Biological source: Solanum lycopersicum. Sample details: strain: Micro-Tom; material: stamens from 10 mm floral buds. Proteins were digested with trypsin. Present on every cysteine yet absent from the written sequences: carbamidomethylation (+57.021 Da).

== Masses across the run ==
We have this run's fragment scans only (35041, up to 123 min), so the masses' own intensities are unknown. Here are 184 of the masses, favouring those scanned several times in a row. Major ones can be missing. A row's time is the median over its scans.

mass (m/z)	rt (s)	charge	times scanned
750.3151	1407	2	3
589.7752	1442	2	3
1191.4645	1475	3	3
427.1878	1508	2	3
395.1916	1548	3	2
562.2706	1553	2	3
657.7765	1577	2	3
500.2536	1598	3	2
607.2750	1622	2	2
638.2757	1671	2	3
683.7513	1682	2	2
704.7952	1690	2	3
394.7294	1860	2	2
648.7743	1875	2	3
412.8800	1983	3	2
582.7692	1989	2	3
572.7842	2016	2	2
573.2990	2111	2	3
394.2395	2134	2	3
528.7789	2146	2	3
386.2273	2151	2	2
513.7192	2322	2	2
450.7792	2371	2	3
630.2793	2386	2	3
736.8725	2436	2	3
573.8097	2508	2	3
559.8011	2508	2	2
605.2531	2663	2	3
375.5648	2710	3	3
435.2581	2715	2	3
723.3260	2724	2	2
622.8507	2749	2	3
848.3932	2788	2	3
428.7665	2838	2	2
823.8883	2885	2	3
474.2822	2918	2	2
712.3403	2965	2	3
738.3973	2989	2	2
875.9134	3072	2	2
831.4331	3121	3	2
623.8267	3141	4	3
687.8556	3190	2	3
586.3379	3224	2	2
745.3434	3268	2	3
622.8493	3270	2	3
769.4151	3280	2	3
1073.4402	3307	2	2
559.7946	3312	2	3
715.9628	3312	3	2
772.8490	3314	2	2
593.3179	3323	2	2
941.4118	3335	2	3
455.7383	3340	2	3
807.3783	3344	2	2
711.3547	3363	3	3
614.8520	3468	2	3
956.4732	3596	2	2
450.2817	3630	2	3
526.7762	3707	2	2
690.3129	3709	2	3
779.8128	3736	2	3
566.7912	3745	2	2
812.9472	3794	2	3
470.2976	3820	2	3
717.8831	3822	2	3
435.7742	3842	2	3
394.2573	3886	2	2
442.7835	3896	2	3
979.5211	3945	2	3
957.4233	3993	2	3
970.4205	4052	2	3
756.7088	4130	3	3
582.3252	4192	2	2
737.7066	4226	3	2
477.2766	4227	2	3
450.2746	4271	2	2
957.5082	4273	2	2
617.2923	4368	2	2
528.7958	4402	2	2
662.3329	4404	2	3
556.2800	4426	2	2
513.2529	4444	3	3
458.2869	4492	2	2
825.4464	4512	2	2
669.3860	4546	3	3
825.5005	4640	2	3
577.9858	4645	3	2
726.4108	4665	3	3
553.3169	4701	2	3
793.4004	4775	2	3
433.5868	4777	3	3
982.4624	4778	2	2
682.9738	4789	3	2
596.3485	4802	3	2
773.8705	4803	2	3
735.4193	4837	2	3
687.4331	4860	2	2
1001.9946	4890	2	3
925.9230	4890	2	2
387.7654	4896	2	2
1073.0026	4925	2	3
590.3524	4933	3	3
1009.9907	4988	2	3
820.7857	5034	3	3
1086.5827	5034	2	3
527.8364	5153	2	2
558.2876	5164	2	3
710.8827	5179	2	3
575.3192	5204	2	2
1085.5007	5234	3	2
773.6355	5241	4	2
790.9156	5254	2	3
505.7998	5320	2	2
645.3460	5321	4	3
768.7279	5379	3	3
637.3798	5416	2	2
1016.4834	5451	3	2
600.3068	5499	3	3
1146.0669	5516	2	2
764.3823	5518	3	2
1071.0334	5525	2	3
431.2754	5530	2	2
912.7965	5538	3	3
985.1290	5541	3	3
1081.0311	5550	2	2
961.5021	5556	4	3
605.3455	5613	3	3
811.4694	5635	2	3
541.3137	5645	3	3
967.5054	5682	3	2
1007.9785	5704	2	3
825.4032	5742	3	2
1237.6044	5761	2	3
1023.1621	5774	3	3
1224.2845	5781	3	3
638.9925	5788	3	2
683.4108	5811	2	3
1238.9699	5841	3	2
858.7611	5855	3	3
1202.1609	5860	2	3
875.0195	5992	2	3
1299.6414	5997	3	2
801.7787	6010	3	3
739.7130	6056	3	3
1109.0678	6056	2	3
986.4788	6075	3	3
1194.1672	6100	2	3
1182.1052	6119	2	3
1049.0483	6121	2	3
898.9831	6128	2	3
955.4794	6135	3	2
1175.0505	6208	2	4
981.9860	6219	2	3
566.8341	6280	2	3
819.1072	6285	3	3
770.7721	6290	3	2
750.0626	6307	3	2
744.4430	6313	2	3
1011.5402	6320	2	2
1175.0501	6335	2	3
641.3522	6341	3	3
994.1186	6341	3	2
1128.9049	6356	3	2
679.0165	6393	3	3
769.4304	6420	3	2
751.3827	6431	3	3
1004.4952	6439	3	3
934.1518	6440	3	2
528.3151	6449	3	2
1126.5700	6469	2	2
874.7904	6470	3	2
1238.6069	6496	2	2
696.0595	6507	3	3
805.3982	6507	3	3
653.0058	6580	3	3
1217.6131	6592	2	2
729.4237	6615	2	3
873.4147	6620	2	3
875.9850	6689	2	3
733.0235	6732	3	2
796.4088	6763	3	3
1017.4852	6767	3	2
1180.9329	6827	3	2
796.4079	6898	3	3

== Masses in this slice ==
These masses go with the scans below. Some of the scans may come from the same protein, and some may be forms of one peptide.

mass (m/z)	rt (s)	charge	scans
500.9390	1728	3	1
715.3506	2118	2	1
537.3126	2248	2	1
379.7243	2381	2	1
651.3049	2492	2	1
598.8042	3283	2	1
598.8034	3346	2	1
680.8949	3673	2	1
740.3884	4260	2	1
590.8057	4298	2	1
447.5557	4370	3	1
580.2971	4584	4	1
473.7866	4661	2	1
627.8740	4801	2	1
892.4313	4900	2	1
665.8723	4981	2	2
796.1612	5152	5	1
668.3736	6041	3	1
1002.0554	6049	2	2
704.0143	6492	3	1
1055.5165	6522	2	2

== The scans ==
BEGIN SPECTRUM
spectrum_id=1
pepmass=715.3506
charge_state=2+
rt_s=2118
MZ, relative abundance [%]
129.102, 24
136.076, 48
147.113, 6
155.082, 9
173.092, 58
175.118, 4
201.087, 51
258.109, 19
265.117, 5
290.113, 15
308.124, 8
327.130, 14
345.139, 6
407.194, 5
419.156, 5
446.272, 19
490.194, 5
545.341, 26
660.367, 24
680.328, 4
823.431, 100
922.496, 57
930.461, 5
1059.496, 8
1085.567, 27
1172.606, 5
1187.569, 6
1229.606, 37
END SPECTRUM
ID: AEGSYVYDVNGKK
Conf.: 99%
Not ruled out: none
From: a variant or close relative of Gamma aminobutyrate transaminase 2 (GABA-TP2, Q84P53)
Marked peaks:
y7 823.43
a2 173.09
y8 922.50
b2 201.09
imm. Y 136.08
y11 1229.61
y9 1085.57
y5 545.34
y6 660.37
y1-18 129.10
y4 446.27
b3 258.11
int(GSY-18) 290.11
b4-18 327.13
int(GSY) 308.12
y1 147.11
b4 345.14
b5-18 490.19
int(GSYV) 407.19
y10 1172.61

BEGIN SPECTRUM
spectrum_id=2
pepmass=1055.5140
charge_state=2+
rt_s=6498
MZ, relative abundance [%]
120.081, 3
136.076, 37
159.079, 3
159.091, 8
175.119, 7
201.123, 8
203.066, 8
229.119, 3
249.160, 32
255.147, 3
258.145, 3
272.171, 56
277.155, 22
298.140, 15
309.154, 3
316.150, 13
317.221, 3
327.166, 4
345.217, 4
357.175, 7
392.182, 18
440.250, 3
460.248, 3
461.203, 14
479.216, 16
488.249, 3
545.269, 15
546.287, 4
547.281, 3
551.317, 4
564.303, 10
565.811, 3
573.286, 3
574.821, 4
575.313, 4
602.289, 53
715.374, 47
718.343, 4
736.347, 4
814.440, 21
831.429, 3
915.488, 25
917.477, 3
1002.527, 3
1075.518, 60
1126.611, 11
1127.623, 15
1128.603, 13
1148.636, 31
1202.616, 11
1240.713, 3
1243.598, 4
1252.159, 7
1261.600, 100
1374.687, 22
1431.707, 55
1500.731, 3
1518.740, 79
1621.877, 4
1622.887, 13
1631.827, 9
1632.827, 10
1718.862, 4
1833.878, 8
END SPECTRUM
ID: YLDSLSGLWCTVLGGSEPR
Conf.: 99%
Not ruled out: none
From: Gamma aminobutyrate transaminase 2 (GABA-TP2, Q84P53)
Marked peaks:
y11 1261.60
y14 1518.74
y10 1075.52
y2 272.17
y13 1431.71
y6 602.29
y7 715.37
imm. Y 136.08
a2 249.16
y9 915.49
b2 277.16
y12 1374.69
y8 814.44
b3 392.18
b4 479.22
int(LDS-18) 298.14
y5 545.27
b4-18 461.20
int(LDS) 316.15
y15 isotope 1632.83
y15 1631.83
y17 1833.88
int(DS) 203.07
int(SL) 201.12
imm. W 159.09
y1 175.12
b7 736.35
y16 1718.86
b7-18 718.34
y11-18 1243.60
int(LD) 229.12
int(LSG) 258.15
y14-18 1500.73
y2-17 255.15
b8-18 831.43
y4 488.25

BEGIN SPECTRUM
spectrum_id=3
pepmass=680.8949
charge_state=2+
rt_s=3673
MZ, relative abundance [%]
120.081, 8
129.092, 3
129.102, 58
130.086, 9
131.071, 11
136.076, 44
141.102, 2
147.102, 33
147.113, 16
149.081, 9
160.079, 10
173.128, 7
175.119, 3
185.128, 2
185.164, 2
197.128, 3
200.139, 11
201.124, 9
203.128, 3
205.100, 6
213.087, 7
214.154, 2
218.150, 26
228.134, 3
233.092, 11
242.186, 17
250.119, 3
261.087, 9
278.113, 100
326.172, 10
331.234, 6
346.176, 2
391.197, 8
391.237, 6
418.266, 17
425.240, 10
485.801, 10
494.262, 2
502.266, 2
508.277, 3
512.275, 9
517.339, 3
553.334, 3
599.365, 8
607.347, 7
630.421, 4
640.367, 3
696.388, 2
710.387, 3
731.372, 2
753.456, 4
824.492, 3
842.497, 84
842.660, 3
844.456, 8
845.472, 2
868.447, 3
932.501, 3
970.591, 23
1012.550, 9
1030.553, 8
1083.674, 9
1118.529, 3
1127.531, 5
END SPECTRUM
ID: YNIKPDLVSIAK
Conf.: 99%
Not ruled out: none
From: Gamma aminobutyrate transaminase 2 (GABA-TP2, Q84P53)
Marked peaks:
b2 278.11
y8 842.50
y1-18 129.10
imm. Y 136.08
y2 218.15
y9 970.59
y4 418.27
int(IK) 242.19
y1 147.11
y2-18 200.14
int(PDL) 326.17
int(PDLV) 425.24
y9(2+) 485.80
b2-17 261.09
y1-17 130.09
y10 1083.67
y2-17 201.12
b9-18 1012.55
int(PDLVS) 512.28
b9 1030.55
b3 391.20
y11(2+) 599.37
b7 844.46
int(PD) 213.09
y3 331.23
y6 630.42
int(NI) 228.13
a2 250.12
y5 517.34
y8-18 824.49
b6 731.37
int(IA) 185.13
b4-17 502.27

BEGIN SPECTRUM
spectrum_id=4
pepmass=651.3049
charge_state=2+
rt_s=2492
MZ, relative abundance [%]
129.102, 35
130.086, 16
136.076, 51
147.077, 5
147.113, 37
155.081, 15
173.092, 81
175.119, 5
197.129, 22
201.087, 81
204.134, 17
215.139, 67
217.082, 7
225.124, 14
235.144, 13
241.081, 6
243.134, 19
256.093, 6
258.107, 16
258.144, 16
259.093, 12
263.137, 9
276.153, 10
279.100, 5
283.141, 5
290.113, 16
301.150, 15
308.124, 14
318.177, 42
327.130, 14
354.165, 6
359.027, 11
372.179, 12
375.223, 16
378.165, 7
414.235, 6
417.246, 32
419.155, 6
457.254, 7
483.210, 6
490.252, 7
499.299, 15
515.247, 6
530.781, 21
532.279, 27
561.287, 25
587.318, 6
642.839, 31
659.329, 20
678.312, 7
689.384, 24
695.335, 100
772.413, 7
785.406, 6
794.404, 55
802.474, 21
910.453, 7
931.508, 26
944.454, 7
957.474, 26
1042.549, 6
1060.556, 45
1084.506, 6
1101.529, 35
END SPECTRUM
Compared with scan 1, the neutral mass is about 128.09 Da lighter. Shared peaks include scan 1's b2, b3 and y1. Shifted by that mass: that scan's y4 to 318.18 (y3 here), y5 to 417.25 (y4 here), y7 to 695.34 (y6 here), y8 to 794.40 (y7 here), y9 to 957.47 (y8 here).
ID: AEGSYVYDVNGK
Conf.: 99%
Not ruled out: none
From: a variant or close relative of Gamma aminobutyrate transaminase 2 (GABA-TP2, Q84P53)
Marked peaks:
y6 695.34
b2 201.09
a2 173.09
y7 794.40
imm. Y 136.08
y3 318.18
y1 147.11
y1-18 129.10
y10 1101.53
y4 417.25
y8 957.47
y2 204.13
y1-17 130.09
b3 258.11
int(GSY-18) 290.11
y3-17 301.15
b4-18 327.13
int(GSY) 308.12
int(YV-28) 235.14
int(YV) 263.14
int(VYD) 378.17
y6-17 678.31
y5-17 515.25
int(YD) 279.10

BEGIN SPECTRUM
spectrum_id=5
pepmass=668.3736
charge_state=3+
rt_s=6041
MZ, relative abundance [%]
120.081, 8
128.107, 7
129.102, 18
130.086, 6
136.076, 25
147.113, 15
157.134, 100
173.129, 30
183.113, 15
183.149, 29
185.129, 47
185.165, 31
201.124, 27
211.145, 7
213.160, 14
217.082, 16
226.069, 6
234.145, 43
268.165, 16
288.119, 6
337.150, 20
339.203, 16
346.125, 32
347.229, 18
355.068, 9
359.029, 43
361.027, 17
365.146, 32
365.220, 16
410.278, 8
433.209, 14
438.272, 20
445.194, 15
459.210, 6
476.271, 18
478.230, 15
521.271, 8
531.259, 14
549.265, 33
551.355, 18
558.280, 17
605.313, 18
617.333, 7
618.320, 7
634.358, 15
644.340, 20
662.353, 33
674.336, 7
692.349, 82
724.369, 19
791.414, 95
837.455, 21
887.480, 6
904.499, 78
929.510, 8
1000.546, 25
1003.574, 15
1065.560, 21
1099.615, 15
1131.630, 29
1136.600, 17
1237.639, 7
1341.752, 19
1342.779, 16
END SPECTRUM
ID: ALSGGYIPIGAVLVSEEISK
Conf.: 99%
Not ruled out: none
From: Gamma aminobutyrate transaminase 2 (GABA-TP2, Q84P53)
Marked peaks:
a2 157.13
y7 791.41
y6 692.35
y8 904.50
b2 185.13
y2 234.15
b7 662.35
b6 549.27
int(SGGY) 365.15
int(SEE) 346.13
int(VL-28) 185.17
int(IP-28) 183.15
y11 1131.63
imm. Y 136.08
b11 1000.55
b7-18 644.34
int(PIGAV) 438.27
y13 1341.75
int(PIGAVL) 551.36
y4 476.27
y1-18 129.10
y5 605.31
y3 347.23
int(PIG) 268.17
int(SE) 217.08
int(PIGA) 339.20
y1 147.11
int(VSEE) 445.19
b12 1099.62
y9 1003.57
a7 634.36
int(VL) 213.16
b6-18 531.26
b10 929.51
a6 521.27
y6-18 674.34
int(IP) 211.15
int(SEEI) 459.21
y1-17 130.09
y8-17 887.48
Probable second peptide in the scan: VTADLIEMVFAK (2+), giving b2 201.12, y3 365.22, y6 724.37, y7 837.46, y9 1065.56, y10 1136.60

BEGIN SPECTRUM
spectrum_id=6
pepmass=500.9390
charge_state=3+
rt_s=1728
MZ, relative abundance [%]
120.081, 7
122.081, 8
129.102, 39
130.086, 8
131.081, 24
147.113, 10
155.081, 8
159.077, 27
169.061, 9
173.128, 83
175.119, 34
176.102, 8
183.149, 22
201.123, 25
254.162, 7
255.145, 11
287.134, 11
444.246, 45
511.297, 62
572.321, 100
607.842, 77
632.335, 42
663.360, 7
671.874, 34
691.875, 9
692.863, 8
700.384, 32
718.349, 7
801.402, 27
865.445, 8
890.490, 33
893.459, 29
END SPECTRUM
ID: TGQAPRPAGGPPAAPR
Conf.: 99%
Not ruled out: none
From: 40S ribosomal protein S26 (LOC101248302, A0A3Q7GRY8)
Marked peaks:
y12(2+) 572.32
y13(2+) 607.84
y5 511.30
y1 175.12
y14(2+) 671.87
y10 890.49
y15(2+) 700.38
b10 893.46
b2 159.08
a2 131.08
b3 287.13
y2-17 255.15
y15-17(2+) 691.88
int(GP) 155.08
y14-17(2+) 663.36
y2-18 254.16

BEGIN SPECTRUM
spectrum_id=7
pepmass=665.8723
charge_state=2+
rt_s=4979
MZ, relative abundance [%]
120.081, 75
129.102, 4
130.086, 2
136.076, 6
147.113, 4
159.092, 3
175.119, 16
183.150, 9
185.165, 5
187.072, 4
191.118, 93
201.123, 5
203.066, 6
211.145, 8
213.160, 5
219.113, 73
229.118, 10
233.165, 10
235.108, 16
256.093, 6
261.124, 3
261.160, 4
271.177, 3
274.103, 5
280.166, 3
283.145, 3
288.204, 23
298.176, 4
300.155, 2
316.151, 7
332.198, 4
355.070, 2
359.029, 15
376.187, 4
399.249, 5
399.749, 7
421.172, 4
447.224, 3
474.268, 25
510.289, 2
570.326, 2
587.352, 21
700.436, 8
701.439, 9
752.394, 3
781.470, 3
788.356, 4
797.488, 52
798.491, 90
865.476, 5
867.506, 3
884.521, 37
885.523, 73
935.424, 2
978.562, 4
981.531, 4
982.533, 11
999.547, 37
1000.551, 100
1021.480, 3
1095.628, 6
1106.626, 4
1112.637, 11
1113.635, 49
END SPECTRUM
ID: AFIDSPIIGEIR
Conf.: 99%
Not ruled out: none
From: Gamma aminobutyrate transaminase 2 (GABA-TP2, Q84P53)
Marked peaks:
a2 191.12
imm. F 120.08
b2 219.11
y7 797.49
y9 999.55
y8 884.52
y4 474.27
y2 288.20
y5 587.35
y1 175.12
y10 1112.64
int(ID) 229.12
int(FI-28) 233.17
int(PI-28) 183.15
int(PI) 211.15
y6 700.44
int(IDS) 316.15
int(DS) 203.07
int(ID-28) 201.12
y7(2+) 399.25
int(FID) 376.19
y9-18 981.53
b3 332.20
int(SPI) 298.18
int(FI) 261.16
int(GE) 187.07
int(SPI-18) 280.17
y2-17 271.18
b4 447.22
int(IGE) 300.16
y5-17 570.33

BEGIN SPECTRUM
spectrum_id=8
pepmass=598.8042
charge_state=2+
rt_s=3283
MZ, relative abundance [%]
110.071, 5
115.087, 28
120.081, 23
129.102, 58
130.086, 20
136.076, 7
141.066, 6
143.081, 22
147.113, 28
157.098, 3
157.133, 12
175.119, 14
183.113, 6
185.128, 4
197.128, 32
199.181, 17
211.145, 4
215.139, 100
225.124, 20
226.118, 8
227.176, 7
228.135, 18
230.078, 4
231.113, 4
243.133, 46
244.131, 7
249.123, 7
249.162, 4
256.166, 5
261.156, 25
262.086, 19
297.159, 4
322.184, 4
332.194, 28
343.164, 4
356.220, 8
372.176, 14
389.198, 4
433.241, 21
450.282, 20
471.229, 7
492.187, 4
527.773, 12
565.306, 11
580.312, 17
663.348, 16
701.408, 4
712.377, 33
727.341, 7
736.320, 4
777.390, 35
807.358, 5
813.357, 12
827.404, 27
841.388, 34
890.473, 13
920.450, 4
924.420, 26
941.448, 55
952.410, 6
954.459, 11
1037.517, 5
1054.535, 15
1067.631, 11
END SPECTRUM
ID: ELINM[Oxidation]FTANK
Conf.: 99%
Not ruled out: none
From: Gamma aminobutyrate transaminase 2 (GABA-TP2, Q84P53)
Marked peaks:
a2 215.14
y1-18 129.10
b2 243.13
y7-64 777.39
y7 841.39
y3 332.19
y1 147.11
y2 261.16
imm. F 120.08
y4 433.24
b2-18 225.12
y1-17 130.09
y5 580.31
y6-64 663.35
y8-64 890.47
y8 954.46
b3 356.22
y2-17 244.13
y6 727.34
Probable second peptide in the scan: AALNDFDRFK (2+), giving b2 143.08, b3 256.17, y3 450.28, y4 565.31, y5 712.38, y6 827.40, y7 941.45, y8 1054.54

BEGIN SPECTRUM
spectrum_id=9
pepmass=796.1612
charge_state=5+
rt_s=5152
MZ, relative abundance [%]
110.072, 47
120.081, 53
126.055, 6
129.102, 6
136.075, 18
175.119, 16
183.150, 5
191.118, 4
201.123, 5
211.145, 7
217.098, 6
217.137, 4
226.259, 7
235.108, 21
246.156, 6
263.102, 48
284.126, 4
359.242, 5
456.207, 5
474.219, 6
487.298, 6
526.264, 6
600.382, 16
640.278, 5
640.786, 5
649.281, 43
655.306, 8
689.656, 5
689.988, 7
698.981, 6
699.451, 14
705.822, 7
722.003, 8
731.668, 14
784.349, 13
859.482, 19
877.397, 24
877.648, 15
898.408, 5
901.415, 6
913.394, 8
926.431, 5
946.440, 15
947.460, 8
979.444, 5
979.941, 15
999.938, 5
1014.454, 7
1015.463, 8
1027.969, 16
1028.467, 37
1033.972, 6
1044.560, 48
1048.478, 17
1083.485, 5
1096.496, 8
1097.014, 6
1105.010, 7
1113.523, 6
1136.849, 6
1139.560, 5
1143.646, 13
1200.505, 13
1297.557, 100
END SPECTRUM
ID: FDLPPPYILHTDCPHYWNYHLPGETEEEYSTR
Conf.: 90%
Not ruled out: none
From: Gamma aminobutyrate transaminase 2 (GABA-TP2, Q84P53)
Marked peaks:
y11 1297.56
imm. F 120.08
b2 263.10
imm. H 110.07
y11(2+) 649.28
a2 235.11
imm. Y 136.08
y1 175.12
y10 1200.51
y6 784.35
y7 913.39
y5 655.31
y8 isotope 1015.46
y8 1014.45
y12(2+) 705.82
int(LP) 211.15
y4 526.26
b22(3+) 926.43
int(LP-28) 183.15
y11-18(2+) 640.28
int(PGE) 284.13

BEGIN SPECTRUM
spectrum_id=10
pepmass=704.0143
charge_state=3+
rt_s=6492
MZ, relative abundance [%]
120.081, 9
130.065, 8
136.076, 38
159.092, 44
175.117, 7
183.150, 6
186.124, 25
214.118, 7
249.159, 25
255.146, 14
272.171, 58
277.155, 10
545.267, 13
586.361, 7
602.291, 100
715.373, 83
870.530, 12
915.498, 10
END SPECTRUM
The same neutral mass as scan 2, in a different charge state and at about the same time. Recurring here: that scan's b2, y1, y2, y5, y6, y7 and y9.
ID: YLDSLSGLWCTVLGGSEPR
Conf.: 90%
Not ruled out: none
From: Gamma aminobutyrate transaminase 2 (GABA-TP2, Q84P53)
Marked peaks:
y6 602.29
y7 715.37
y2 272.17
imm. W 159.09
imm. Y 136.08
a2 249.16
y2-17 255.15
y5 545.27
y9 915.50
b2 277.16
y1 175.12

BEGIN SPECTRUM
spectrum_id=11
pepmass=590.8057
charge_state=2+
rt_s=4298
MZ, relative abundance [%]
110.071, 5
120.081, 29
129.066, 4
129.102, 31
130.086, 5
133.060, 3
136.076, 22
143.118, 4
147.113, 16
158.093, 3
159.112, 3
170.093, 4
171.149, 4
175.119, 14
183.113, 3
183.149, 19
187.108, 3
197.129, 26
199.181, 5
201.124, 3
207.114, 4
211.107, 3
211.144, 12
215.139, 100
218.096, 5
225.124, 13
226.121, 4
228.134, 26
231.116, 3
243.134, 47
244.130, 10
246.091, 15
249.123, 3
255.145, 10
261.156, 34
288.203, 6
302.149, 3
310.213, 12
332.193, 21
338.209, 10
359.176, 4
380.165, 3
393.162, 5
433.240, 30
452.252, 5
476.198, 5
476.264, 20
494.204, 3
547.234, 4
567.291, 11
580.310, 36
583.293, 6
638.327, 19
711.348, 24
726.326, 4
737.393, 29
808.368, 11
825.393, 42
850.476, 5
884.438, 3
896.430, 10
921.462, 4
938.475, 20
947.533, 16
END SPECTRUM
Relative to scan 8, the neutral mass is about 16.00 Da lighter. Shared peaks include scan 8's b2, y1, y2, y3, y4 and y5. Moved by the same mass: scan 8's y6 to 711.35, y7 to 825.39, y8 to 938.48.
ID: ELINMFTANK
Conf.: 99%
Not ruled out: none
From: Gamma aminobutyrate transaminase 2 (GABA-TP2, Q84P53)
Marked peaks:
a2 215.14
b2 243.13
y7 825.39
y5 580.31
y2 261.16
y1-18 129.10
y4 433.24
imm. F 120.08
int(IN) 228.13
y6 711.35
y3 332.19
y8 938.48
y1 147.11
int(NM) 246.09
b2-18 225.12
y7-17 808.37
b3-18 338.21
y2-17 244.13
b5-18 583.29
y1-17 130.09
b4-18 452.25
int(NM-28) 218.10
int(NMF) 393.16
int(INM) 359.18
int(FT) 249.12
int(NMFT) 494.20
int(MFT) 380.17

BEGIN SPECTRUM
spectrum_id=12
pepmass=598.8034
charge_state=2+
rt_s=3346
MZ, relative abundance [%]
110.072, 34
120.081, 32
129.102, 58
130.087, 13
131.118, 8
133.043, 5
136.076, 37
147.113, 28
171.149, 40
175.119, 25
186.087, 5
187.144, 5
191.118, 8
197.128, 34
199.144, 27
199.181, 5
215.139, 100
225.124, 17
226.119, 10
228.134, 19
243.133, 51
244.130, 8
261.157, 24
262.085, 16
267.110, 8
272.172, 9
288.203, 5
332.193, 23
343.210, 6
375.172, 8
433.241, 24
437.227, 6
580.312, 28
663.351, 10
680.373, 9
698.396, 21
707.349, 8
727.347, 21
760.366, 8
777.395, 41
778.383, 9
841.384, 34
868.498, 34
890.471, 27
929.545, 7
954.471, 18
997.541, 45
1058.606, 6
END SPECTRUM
Same precursor as scan 8. Shared peaks include scan 8's y1, y2, y3, y4, y5, y6, y7 and y8.
ID: ELINM[Oxidation]FTANK
Conf.: 99%
Not ruled out: none
From: Gamma aminobutyrate transaminase 2 (GABA-TP2, Q84P53)
Marked peaks:
a2 215.14
y1-18 129.10
b2 243.13
y7 841.38
imm. F 120.08
y1 147.11
y5 580.31
y8-64 890.47
y4 433.24
y2 261.16
y3 332.19
y6 727.35
int(IN) 228.13
y8 954.47
b2-18 225.12
int(NM[Oxidation]) 262.09
y1-17 130.09
y2-17 244.13
int(INM[Oxidation]) 375.17
int(AN) 186.09

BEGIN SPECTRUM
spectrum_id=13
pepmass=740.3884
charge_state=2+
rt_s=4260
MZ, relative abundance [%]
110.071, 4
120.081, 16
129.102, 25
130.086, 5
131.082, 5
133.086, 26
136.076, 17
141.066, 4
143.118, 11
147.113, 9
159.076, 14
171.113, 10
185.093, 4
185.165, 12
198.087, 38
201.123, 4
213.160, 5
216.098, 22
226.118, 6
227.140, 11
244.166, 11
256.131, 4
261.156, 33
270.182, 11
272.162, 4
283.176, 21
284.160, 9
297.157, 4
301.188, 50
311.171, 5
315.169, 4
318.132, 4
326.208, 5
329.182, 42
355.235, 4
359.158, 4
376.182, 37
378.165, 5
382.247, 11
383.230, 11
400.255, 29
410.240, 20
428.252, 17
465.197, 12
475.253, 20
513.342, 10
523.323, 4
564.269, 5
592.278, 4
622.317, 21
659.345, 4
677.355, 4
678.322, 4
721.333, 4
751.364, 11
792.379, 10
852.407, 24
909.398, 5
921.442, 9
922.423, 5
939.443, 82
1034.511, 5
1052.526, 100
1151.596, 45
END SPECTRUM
ID: GTGLVLSTEFVDNK
Conf.: 99%
Not ruled out: none
From: Gamma aminobutyrate transaminase 2 (GABA-TP2, Q84P53)
Marked peaks:
y9 1052.53
y8 939.44
a4 301.19
y10 1151.60
b4 329.18
b3-18 198.09
y3 376.18
y2 261.16
a5 400.26
y1-18 129.10
y7 852.41
b3 216.10
y5 622.32
b5-18 410.24
y4 475.25
b5 428.25
imm. F 120.08
b2 159.08
int(LV-28) 185.17
int(STEF) 465.20
int(GL-28) 143.12
int(GLV) 270.18
y6 751.36
int(GL) 171.11
y1 147.11
y8-18 921.44
y9-18 1034.51
y1-17 130.09
int(TEF) 378.17
a2 131.08
int(LV) 213.16
b4-18 311.17
y8-17 922.42
y3-17 359.16
b6-18 523.32
b2-18 141.07
int(STE) 318.13
int(TGL) 272.16
int(LS) 201.12

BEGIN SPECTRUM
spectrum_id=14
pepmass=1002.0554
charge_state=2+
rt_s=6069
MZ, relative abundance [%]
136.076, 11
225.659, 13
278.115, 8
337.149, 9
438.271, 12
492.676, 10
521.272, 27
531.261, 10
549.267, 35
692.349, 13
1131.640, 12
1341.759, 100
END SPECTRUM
The same neutral mass as scan 5, at another charge and at about the same time. The peaks in common include that scan's b6, y6, y11 and y13.
ID: ALSGGYIPIGAVLVSEEISK
Conf.: 60%
Not ruled out: other (confidence 40%)
From: Gamma aminobutyrate transaminase 2 (GABA-TP2, Q84P53), if the peptide is right
Marked peaks:
y13 1341.76
b6 549.27
a6 521.27
y6 692.35
y11 1131.64
int(PIGAV) 438.27
imm. Y 136.08
b6-18 531.26
int(GGY) 278.12

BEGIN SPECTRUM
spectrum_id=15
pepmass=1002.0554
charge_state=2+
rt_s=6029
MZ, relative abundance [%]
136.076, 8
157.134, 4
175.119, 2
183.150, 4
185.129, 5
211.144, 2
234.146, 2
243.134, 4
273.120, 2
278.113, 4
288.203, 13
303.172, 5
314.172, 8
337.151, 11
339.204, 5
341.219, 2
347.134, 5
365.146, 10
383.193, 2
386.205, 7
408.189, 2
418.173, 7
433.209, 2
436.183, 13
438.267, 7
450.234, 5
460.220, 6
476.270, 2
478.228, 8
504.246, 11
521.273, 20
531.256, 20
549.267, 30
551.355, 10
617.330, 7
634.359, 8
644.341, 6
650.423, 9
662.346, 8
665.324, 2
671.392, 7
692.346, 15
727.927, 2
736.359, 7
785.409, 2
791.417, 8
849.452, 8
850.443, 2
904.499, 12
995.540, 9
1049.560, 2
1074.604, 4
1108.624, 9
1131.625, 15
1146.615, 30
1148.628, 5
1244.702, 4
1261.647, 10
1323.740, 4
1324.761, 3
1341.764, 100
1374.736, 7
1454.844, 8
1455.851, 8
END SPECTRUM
The same neutral mass as scan 5, at another charge and at about the same time. Shared peaks include scan 5's b7, y2, y4, y6, y7, y8, y11 and y13.
ID: ALSGGYIPIGAVLVSEEISK
Conf.: 99%
Not ruled out: none
From: Gamma aminobutyrate transaminase 2 (GABA-TP2, Q84P53)
Marked peaks:
y13 1341.76
b6 549.27
a6 521.27
b6-18 531.26
y11 1131.63
y6 692.35
y8 904.50
int(PIGAVL) 551.36
int(SGGY) 365.15
imm. Y 136.08
b7 662.35
y14 isotope 1455.85
y14 1454.84
a7 634.36
y7 791.42
b5 386.21
y13(2+) 671.39
b7-18 644.34
int(PIGA) 339.20
b2 185.13
a2 157.13
int(EI) 243.13
int(GGY) 278.11
int(IP-28) 183.15
y12 1244.70
y13-18 1323.74
y10 1074.60
y14(2+) 727.93
int(IP) 211.14
y4 476.27
int(IGAV) 341.22
y2 234.15

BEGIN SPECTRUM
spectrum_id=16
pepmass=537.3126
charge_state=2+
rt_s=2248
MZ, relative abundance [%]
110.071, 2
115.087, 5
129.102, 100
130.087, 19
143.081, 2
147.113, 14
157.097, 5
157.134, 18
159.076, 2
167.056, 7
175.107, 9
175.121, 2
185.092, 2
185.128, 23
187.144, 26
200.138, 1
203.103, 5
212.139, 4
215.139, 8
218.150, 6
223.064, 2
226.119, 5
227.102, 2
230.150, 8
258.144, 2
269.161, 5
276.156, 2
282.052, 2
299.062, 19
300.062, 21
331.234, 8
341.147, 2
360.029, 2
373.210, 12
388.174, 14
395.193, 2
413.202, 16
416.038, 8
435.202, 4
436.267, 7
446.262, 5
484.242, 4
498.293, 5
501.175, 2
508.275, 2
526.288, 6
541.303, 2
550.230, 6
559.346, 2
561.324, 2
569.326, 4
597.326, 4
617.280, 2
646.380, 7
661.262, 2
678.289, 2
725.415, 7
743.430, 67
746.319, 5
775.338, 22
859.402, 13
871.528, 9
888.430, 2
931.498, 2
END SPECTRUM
ID: TTKPSLDLAK
Conf.: 99%
Not ruled out: none
From: Gamma aminobutyrate transaminase 2 (GABA-TP2, Q84P53) (or a close relative)
Marked peaks:
y1-18 129.10
y7 743.43
y1-17 130.09
int(PSLD) 413.20
y1 147.11
a2 175.11
y8 871.53
y3 331.23
y6 646.38
y8(2+) 436.27
y7-18 725.42
y2 218.15
int(PSLDL) 526.29
b2 203.10
y4 446.26
int(PSLDLA) 597.33
b5(2+) 258.14
b2-18 185.09
y5 559.35
y2-18 200.14

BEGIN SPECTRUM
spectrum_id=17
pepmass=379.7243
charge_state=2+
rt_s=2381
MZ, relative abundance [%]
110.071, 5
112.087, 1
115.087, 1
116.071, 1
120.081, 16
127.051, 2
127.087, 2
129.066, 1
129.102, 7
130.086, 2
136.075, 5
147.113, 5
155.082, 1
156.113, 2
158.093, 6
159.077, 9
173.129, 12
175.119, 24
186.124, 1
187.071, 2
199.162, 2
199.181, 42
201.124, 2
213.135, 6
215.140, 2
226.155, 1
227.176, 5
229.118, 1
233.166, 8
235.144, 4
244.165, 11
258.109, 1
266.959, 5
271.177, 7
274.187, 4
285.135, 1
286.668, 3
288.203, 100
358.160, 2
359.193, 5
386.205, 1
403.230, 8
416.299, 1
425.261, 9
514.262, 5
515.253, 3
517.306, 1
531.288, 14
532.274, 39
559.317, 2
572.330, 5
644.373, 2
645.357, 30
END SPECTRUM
ID: LIEAANK
Conf.: 75%
Not ruled out: other (confidence 25%)
From: a variant or close relative of Gamma aminobutyrate transaminase 2 (GABA-TP2, Q84P53), if the peptide is right
Marked peaks:
a2 199.18
y5 532.27
y6 645.36
y4 403.23
y1-18 129.10
b2 227.18
y1 147.11
y5-18 514.26
y1-17 130.09
y4-17 386.21

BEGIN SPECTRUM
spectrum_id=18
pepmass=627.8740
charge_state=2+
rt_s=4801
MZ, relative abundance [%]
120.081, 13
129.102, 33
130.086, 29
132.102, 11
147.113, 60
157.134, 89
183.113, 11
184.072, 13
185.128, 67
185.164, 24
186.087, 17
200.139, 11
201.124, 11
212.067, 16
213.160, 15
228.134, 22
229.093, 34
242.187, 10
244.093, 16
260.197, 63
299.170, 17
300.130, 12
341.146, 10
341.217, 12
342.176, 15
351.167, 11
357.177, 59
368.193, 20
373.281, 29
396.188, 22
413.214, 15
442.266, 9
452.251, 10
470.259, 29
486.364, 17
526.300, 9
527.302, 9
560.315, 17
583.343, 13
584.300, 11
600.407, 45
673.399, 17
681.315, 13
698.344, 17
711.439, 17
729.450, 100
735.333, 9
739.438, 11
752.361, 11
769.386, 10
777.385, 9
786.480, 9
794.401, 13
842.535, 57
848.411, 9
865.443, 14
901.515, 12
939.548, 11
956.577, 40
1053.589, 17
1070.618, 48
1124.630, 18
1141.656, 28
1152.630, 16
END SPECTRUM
ID: LANNLENLILK
Conf.: 99%
Not ruled out: none
From: Gamma aminobutyrate transaminase 2 (GABA-TP2, Q84P53) (or a close relative)
Marked peaks:
y6 729.45
a2 157.13
b2 185.13
y2 260.20
y1 147.11
int(NLE) 357.18
y7 842.54
y9 1070.62
y5 600.41
y8 956.58
int(NN) 229.09
y1-18 129.10
y3 373.28
y1-17 130.09
int(LENL) 470.26
y10 1141.66
int(NL) 228.13
b4-17 396.19
y10-17 1124.63
y9-17 1053.59
int(AN) 186.09
b3 299.17
y6-18 711.44
y4 486.36
int(EN) 244.09
int(NNL) 342.18
b4 413.21
b8-17 865.44
int(NLI) 341.22
int(ANN) 300.13
int(NL-28) 200.14
y8-17 939.55
b7-17 752.36
y2-18 242.19
b7 769.39
y9-17(2+) 527.30
b5 526.30

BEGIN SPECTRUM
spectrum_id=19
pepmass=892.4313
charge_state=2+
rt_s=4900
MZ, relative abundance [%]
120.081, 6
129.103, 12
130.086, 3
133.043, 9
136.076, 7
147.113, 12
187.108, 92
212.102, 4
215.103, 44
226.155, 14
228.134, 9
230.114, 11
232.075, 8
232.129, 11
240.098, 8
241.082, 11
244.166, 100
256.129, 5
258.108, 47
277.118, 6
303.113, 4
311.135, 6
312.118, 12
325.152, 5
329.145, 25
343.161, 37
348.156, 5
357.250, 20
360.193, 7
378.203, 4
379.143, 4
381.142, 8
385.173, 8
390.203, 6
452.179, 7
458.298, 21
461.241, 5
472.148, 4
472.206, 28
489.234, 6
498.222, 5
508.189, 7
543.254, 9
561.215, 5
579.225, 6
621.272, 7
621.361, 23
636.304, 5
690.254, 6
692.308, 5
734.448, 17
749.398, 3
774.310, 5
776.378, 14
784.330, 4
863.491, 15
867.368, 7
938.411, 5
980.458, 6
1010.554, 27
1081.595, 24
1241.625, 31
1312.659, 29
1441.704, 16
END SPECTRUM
ID: DVQEACAFELYTLPK
Conf.: 99%
Not ruled out: none
From: 40S ribosomal protein S26 (LOC101248302, A0A3Q7GRY8)
Marked peaks:
y2 244.17
a2 187.11
int(QE) 258.11
b2 215.10
b3 343.16
y10 1241.63
y11 1312.66
b4 472.21
y8 1010.55
int(QEA) 329.15
y9 1081.60
y5 621.36
y4 458.30
y3 357.25
y6 734.45
y12 1441.70
y7 863.49
y2-18 226.16
y13-18(2+) 776.38
y1 147.11
y1-18 129.10
int(QE-28) 230.11
imm. C(cam) 133.04
int(VQ) 228.13
int(AC) 232.08
int(QE-18) 240.10
int(CAFE) 508.19
imm. Y 136.08
int(LYT-18) 360.19
int(FEL) 390.20
imm. F 120.08
int(QEA-18) 311.14
int(FE) 277.12
b7 774.31
int(AFEL) 461.24
b3-18 325.15
int(AFE) 348.16
int(CAF) 379.14
int(LYT) 378.20
int(ACA) 303.11
y1-17 130.09

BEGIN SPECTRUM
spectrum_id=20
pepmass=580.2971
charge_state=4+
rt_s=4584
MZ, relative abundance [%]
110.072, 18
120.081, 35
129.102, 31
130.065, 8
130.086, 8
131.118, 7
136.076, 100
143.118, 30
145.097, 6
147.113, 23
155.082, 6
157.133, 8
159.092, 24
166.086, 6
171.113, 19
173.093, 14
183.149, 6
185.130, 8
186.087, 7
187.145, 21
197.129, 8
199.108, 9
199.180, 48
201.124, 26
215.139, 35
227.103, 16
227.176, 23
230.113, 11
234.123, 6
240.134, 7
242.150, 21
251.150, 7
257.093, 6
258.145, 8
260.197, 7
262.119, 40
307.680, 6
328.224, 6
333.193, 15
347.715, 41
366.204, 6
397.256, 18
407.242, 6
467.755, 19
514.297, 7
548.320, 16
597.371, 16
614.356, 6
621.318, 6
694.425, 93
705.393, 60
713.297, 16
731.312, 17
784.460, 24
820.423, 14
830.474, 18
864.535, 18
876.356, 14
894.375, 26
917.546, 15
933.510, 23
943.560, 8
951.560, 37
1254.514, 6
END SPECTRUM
ID: NAYHGSTYMTAGLSGLPSLHLK
Conf.: 99%
Not ruled out: none
From: Gamma aminobutyrate transaminase 2 (GABA-TP2, Q84P53)
Marked peaks:
imm. Y 136.08
y6 694.43
y6(2+) 347.72
y9 951.56
y1-18 129.10
b8 894.38
y1 147.11
int(AGL) 242.15
y8 864.54
imm. H 110.07
y3 397.26
b7 731.31
b7-18 713.30
y5 597.37
int(PSLHL) 548.32
b8-18 876.36
int(TAG) 230.11
y1-17 130.09
int(GLS) 258.15
int(GLS-18) 240.13
y2 260.20
b2 186.09
b12 1254.51

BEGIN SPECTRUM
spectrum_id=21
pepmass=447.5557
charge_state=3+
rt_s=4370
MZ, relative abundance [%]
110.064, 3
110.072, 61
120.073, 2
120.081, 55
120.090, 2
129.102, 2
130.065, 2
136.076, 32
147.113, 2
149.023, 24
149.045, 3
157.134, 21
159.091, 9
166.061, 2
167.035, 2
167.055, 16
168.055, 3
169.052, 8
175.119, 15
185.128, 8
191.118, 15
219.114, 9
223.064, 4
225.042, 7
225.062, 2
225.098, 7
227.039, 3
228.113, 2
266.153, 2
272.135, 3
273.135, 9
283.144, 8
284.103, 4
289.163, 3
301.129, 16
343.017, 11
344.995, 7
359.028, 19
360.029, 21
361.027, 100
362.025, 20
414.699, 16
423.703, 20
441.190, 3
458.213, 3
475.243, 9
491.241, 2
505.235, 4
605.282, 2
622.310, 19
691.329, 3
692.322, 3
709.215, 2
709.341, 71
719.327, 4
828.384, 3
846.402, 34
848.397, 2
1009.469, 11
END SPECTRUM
ID: LAFYHSFWNR
Conf.: 99%
Not ruled out: none
From: a variant or close relative of Gamma aminobutyrate transaminase 2 (GABA-TP2, Q84P53)
Marked peaks:
y5 709.34
imm. H 110.07
imm. F 120.08
y6 846.40
imm. Y 136.08
a2 157.13
y6(2+) 423.70
y4 622.31
y6-18(2+) 414.70
int(YH) 301.13
int(AF-28) 191.12
y1 175.12
y7 1009.47
imm. W 159.09
y3 475.24
int(AF) 219.11
int(YH-28) 273.14
b2 185.13
int(HS) 225.10
y7(2+) 505.24
y5-17 692.32
y2 289.16
y5-18 691.33
y2-17 272.14
y6-18 828.38
y3-17 458.21
y4-17 605.28

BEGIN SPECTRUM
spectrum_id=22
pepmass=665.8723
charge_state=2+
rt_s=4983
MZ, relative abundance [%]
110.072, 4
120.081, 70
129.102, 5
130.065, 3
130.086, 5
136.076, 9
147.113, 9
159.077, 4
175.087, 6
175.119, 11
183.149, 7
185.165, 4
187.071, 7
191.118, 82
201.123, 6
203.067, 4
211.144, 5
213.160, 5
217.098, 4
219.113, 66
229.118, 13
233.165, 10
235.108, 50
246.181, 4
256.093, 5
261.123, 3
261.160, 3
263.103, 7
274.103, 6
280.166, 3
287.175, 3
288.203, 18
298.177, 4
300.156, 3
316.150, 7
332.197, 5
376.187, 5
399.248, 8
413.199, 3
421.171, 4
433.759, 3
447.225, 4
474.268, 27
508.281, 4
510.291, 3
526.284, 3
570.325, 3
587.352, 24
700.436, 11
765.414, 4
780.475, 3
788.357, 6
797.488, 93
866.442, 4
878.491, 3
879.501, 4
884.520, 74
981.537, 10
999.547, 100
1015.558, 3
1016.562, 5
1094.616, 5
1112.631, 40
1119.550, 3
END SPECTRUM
The same precursor as scan 7 and at about the same time. The peaks in common include that scan's y4, y5, y6, y7, y7(2+), y8, y9 and y10.
ID: AFIDSPIIGEIR
Conf.: 99%
Not ruled out: none
From: Gamma aminobutyrate transaminase 2 (GABA-TP2, Q84P53)
Marked peaks:
y9 999.55
y7 797.49
a2 191.12
y8 884.52
imm. F 120.08
b2 219.11
y10 1112.63
y4 474.27
y5 587.35
y2 288.20
int(ID) 229.12
y1 175.12
y6 700.44
y9-18 981.54
int(FI-28) 233.17
y7(2+) 399.25
int(IDS) 316.15
int(GE) 187.07
int(PI-28) 183.15
int(ID-28) 201.12
int(PI) 211.14
b3 332.20
y10-18 1094.62
int(FID) 376.19
int(DS) 203.07
int(SPI) 298.18
b4 447.23
int(GE-28) 159.08
y8-18(2+) 433.76
int(FI) 261.16
y5-17 570.33
int(SPI-18) 280.17
int(PIIGE) 510.29
int(IGE) 300.16

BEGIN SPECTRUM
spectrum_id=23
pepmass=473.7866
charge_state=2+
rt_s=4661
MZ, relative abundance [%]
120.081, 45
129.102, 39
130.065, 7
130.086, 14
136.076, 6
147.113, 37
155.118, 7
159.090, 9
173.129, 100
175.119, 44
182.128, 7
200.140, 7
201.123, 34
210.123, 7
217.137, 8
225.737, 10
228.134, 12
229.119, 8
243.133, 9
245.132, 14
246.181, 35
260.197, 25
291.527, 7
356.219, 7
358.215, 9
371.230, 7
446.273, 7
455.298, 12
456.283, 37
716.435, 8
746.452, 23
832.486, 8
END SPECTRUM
ID: no reliable match

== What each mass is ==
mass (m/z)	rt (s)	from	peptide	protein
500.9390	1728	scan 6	TGQAPRPAGGPPAAPR	40S ribosomal protein S26 (A0A3Q7GRY8)
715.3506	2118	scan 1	AEGSYVYDVNGKK	a variant or close relative of GABA-TP2
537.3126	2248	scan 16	TTKPSLDLAK	GABA-TP2 (or a close relative)
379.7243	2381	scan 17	LIEAANK (uncertain)	a variant or close relative of GABA-TP2, if the peptide is right
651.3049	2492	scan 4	AEGSYVYDVNGK	a variant or close relative of GABA-TP2
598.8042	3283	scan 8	ELINM[Oxidation]FTANK	GABA-TP2
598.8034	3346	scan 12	ELINM[Oxidation]FTANK	GABA-TP2
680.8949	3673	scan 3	YNIKPDLVSIAK	GABA-TP2
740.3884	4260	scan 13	GTGLVLSTEFVDNK	GABA-TP2
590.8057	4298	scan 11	ELINMFTANK	GABA-TP2
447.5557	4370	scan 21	LAFYHSFWNR	a variant or close relative of GABA-TP2
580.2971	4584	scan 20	NAYHGSTYMTAGLSGLPSLHLK	GABA-TP2
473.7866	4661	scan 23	no label	-
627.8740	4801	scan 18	LANNLENLILK	GABA-TP2 (or a close relative)
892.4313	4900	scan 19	DVQEACAFELYTLPK	40S ribosomal protein S26 (A0A3Q7GRY8)
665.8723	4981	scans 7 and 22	AFIDSPIIGEIR	GABA-TP2
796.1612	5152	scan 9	FDLPPPYILHTDCPHYWNYHLPGETEEEYSTR	GABA-TP2
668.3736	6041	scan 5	ALSGGYIPIGAVLVSEEISK	GABA-TP2
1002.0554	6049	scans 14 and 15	ALSGGYIPIGAVLVSEEISK	GABA-TP2
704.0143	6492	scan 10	YLDSLSGLWCTVLGGSEPR	GABA-TP2
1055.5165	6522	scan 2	YLDSLSGLWCTVLGGSEPR	GABA-TP2

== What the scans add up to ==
- Scans 1, 2, 3, 4, 5, 7, 8, 9, 10, 11, 12, 13, 15, 16, 18, 20, 21 and 22: 13 peptides of Gamma aminobutyrate transaminase 2 (GABA-TP2, Q84P53) or of its close relatives. Scans 14 and 17 may belong here too.
- Scans 6 and 19: 2 peptides of 40S ribosomal protein S26 (LOC101248302, A0A3Q7GRY8). These scans cover residues 52-66 and 111-126 of its 127 residues.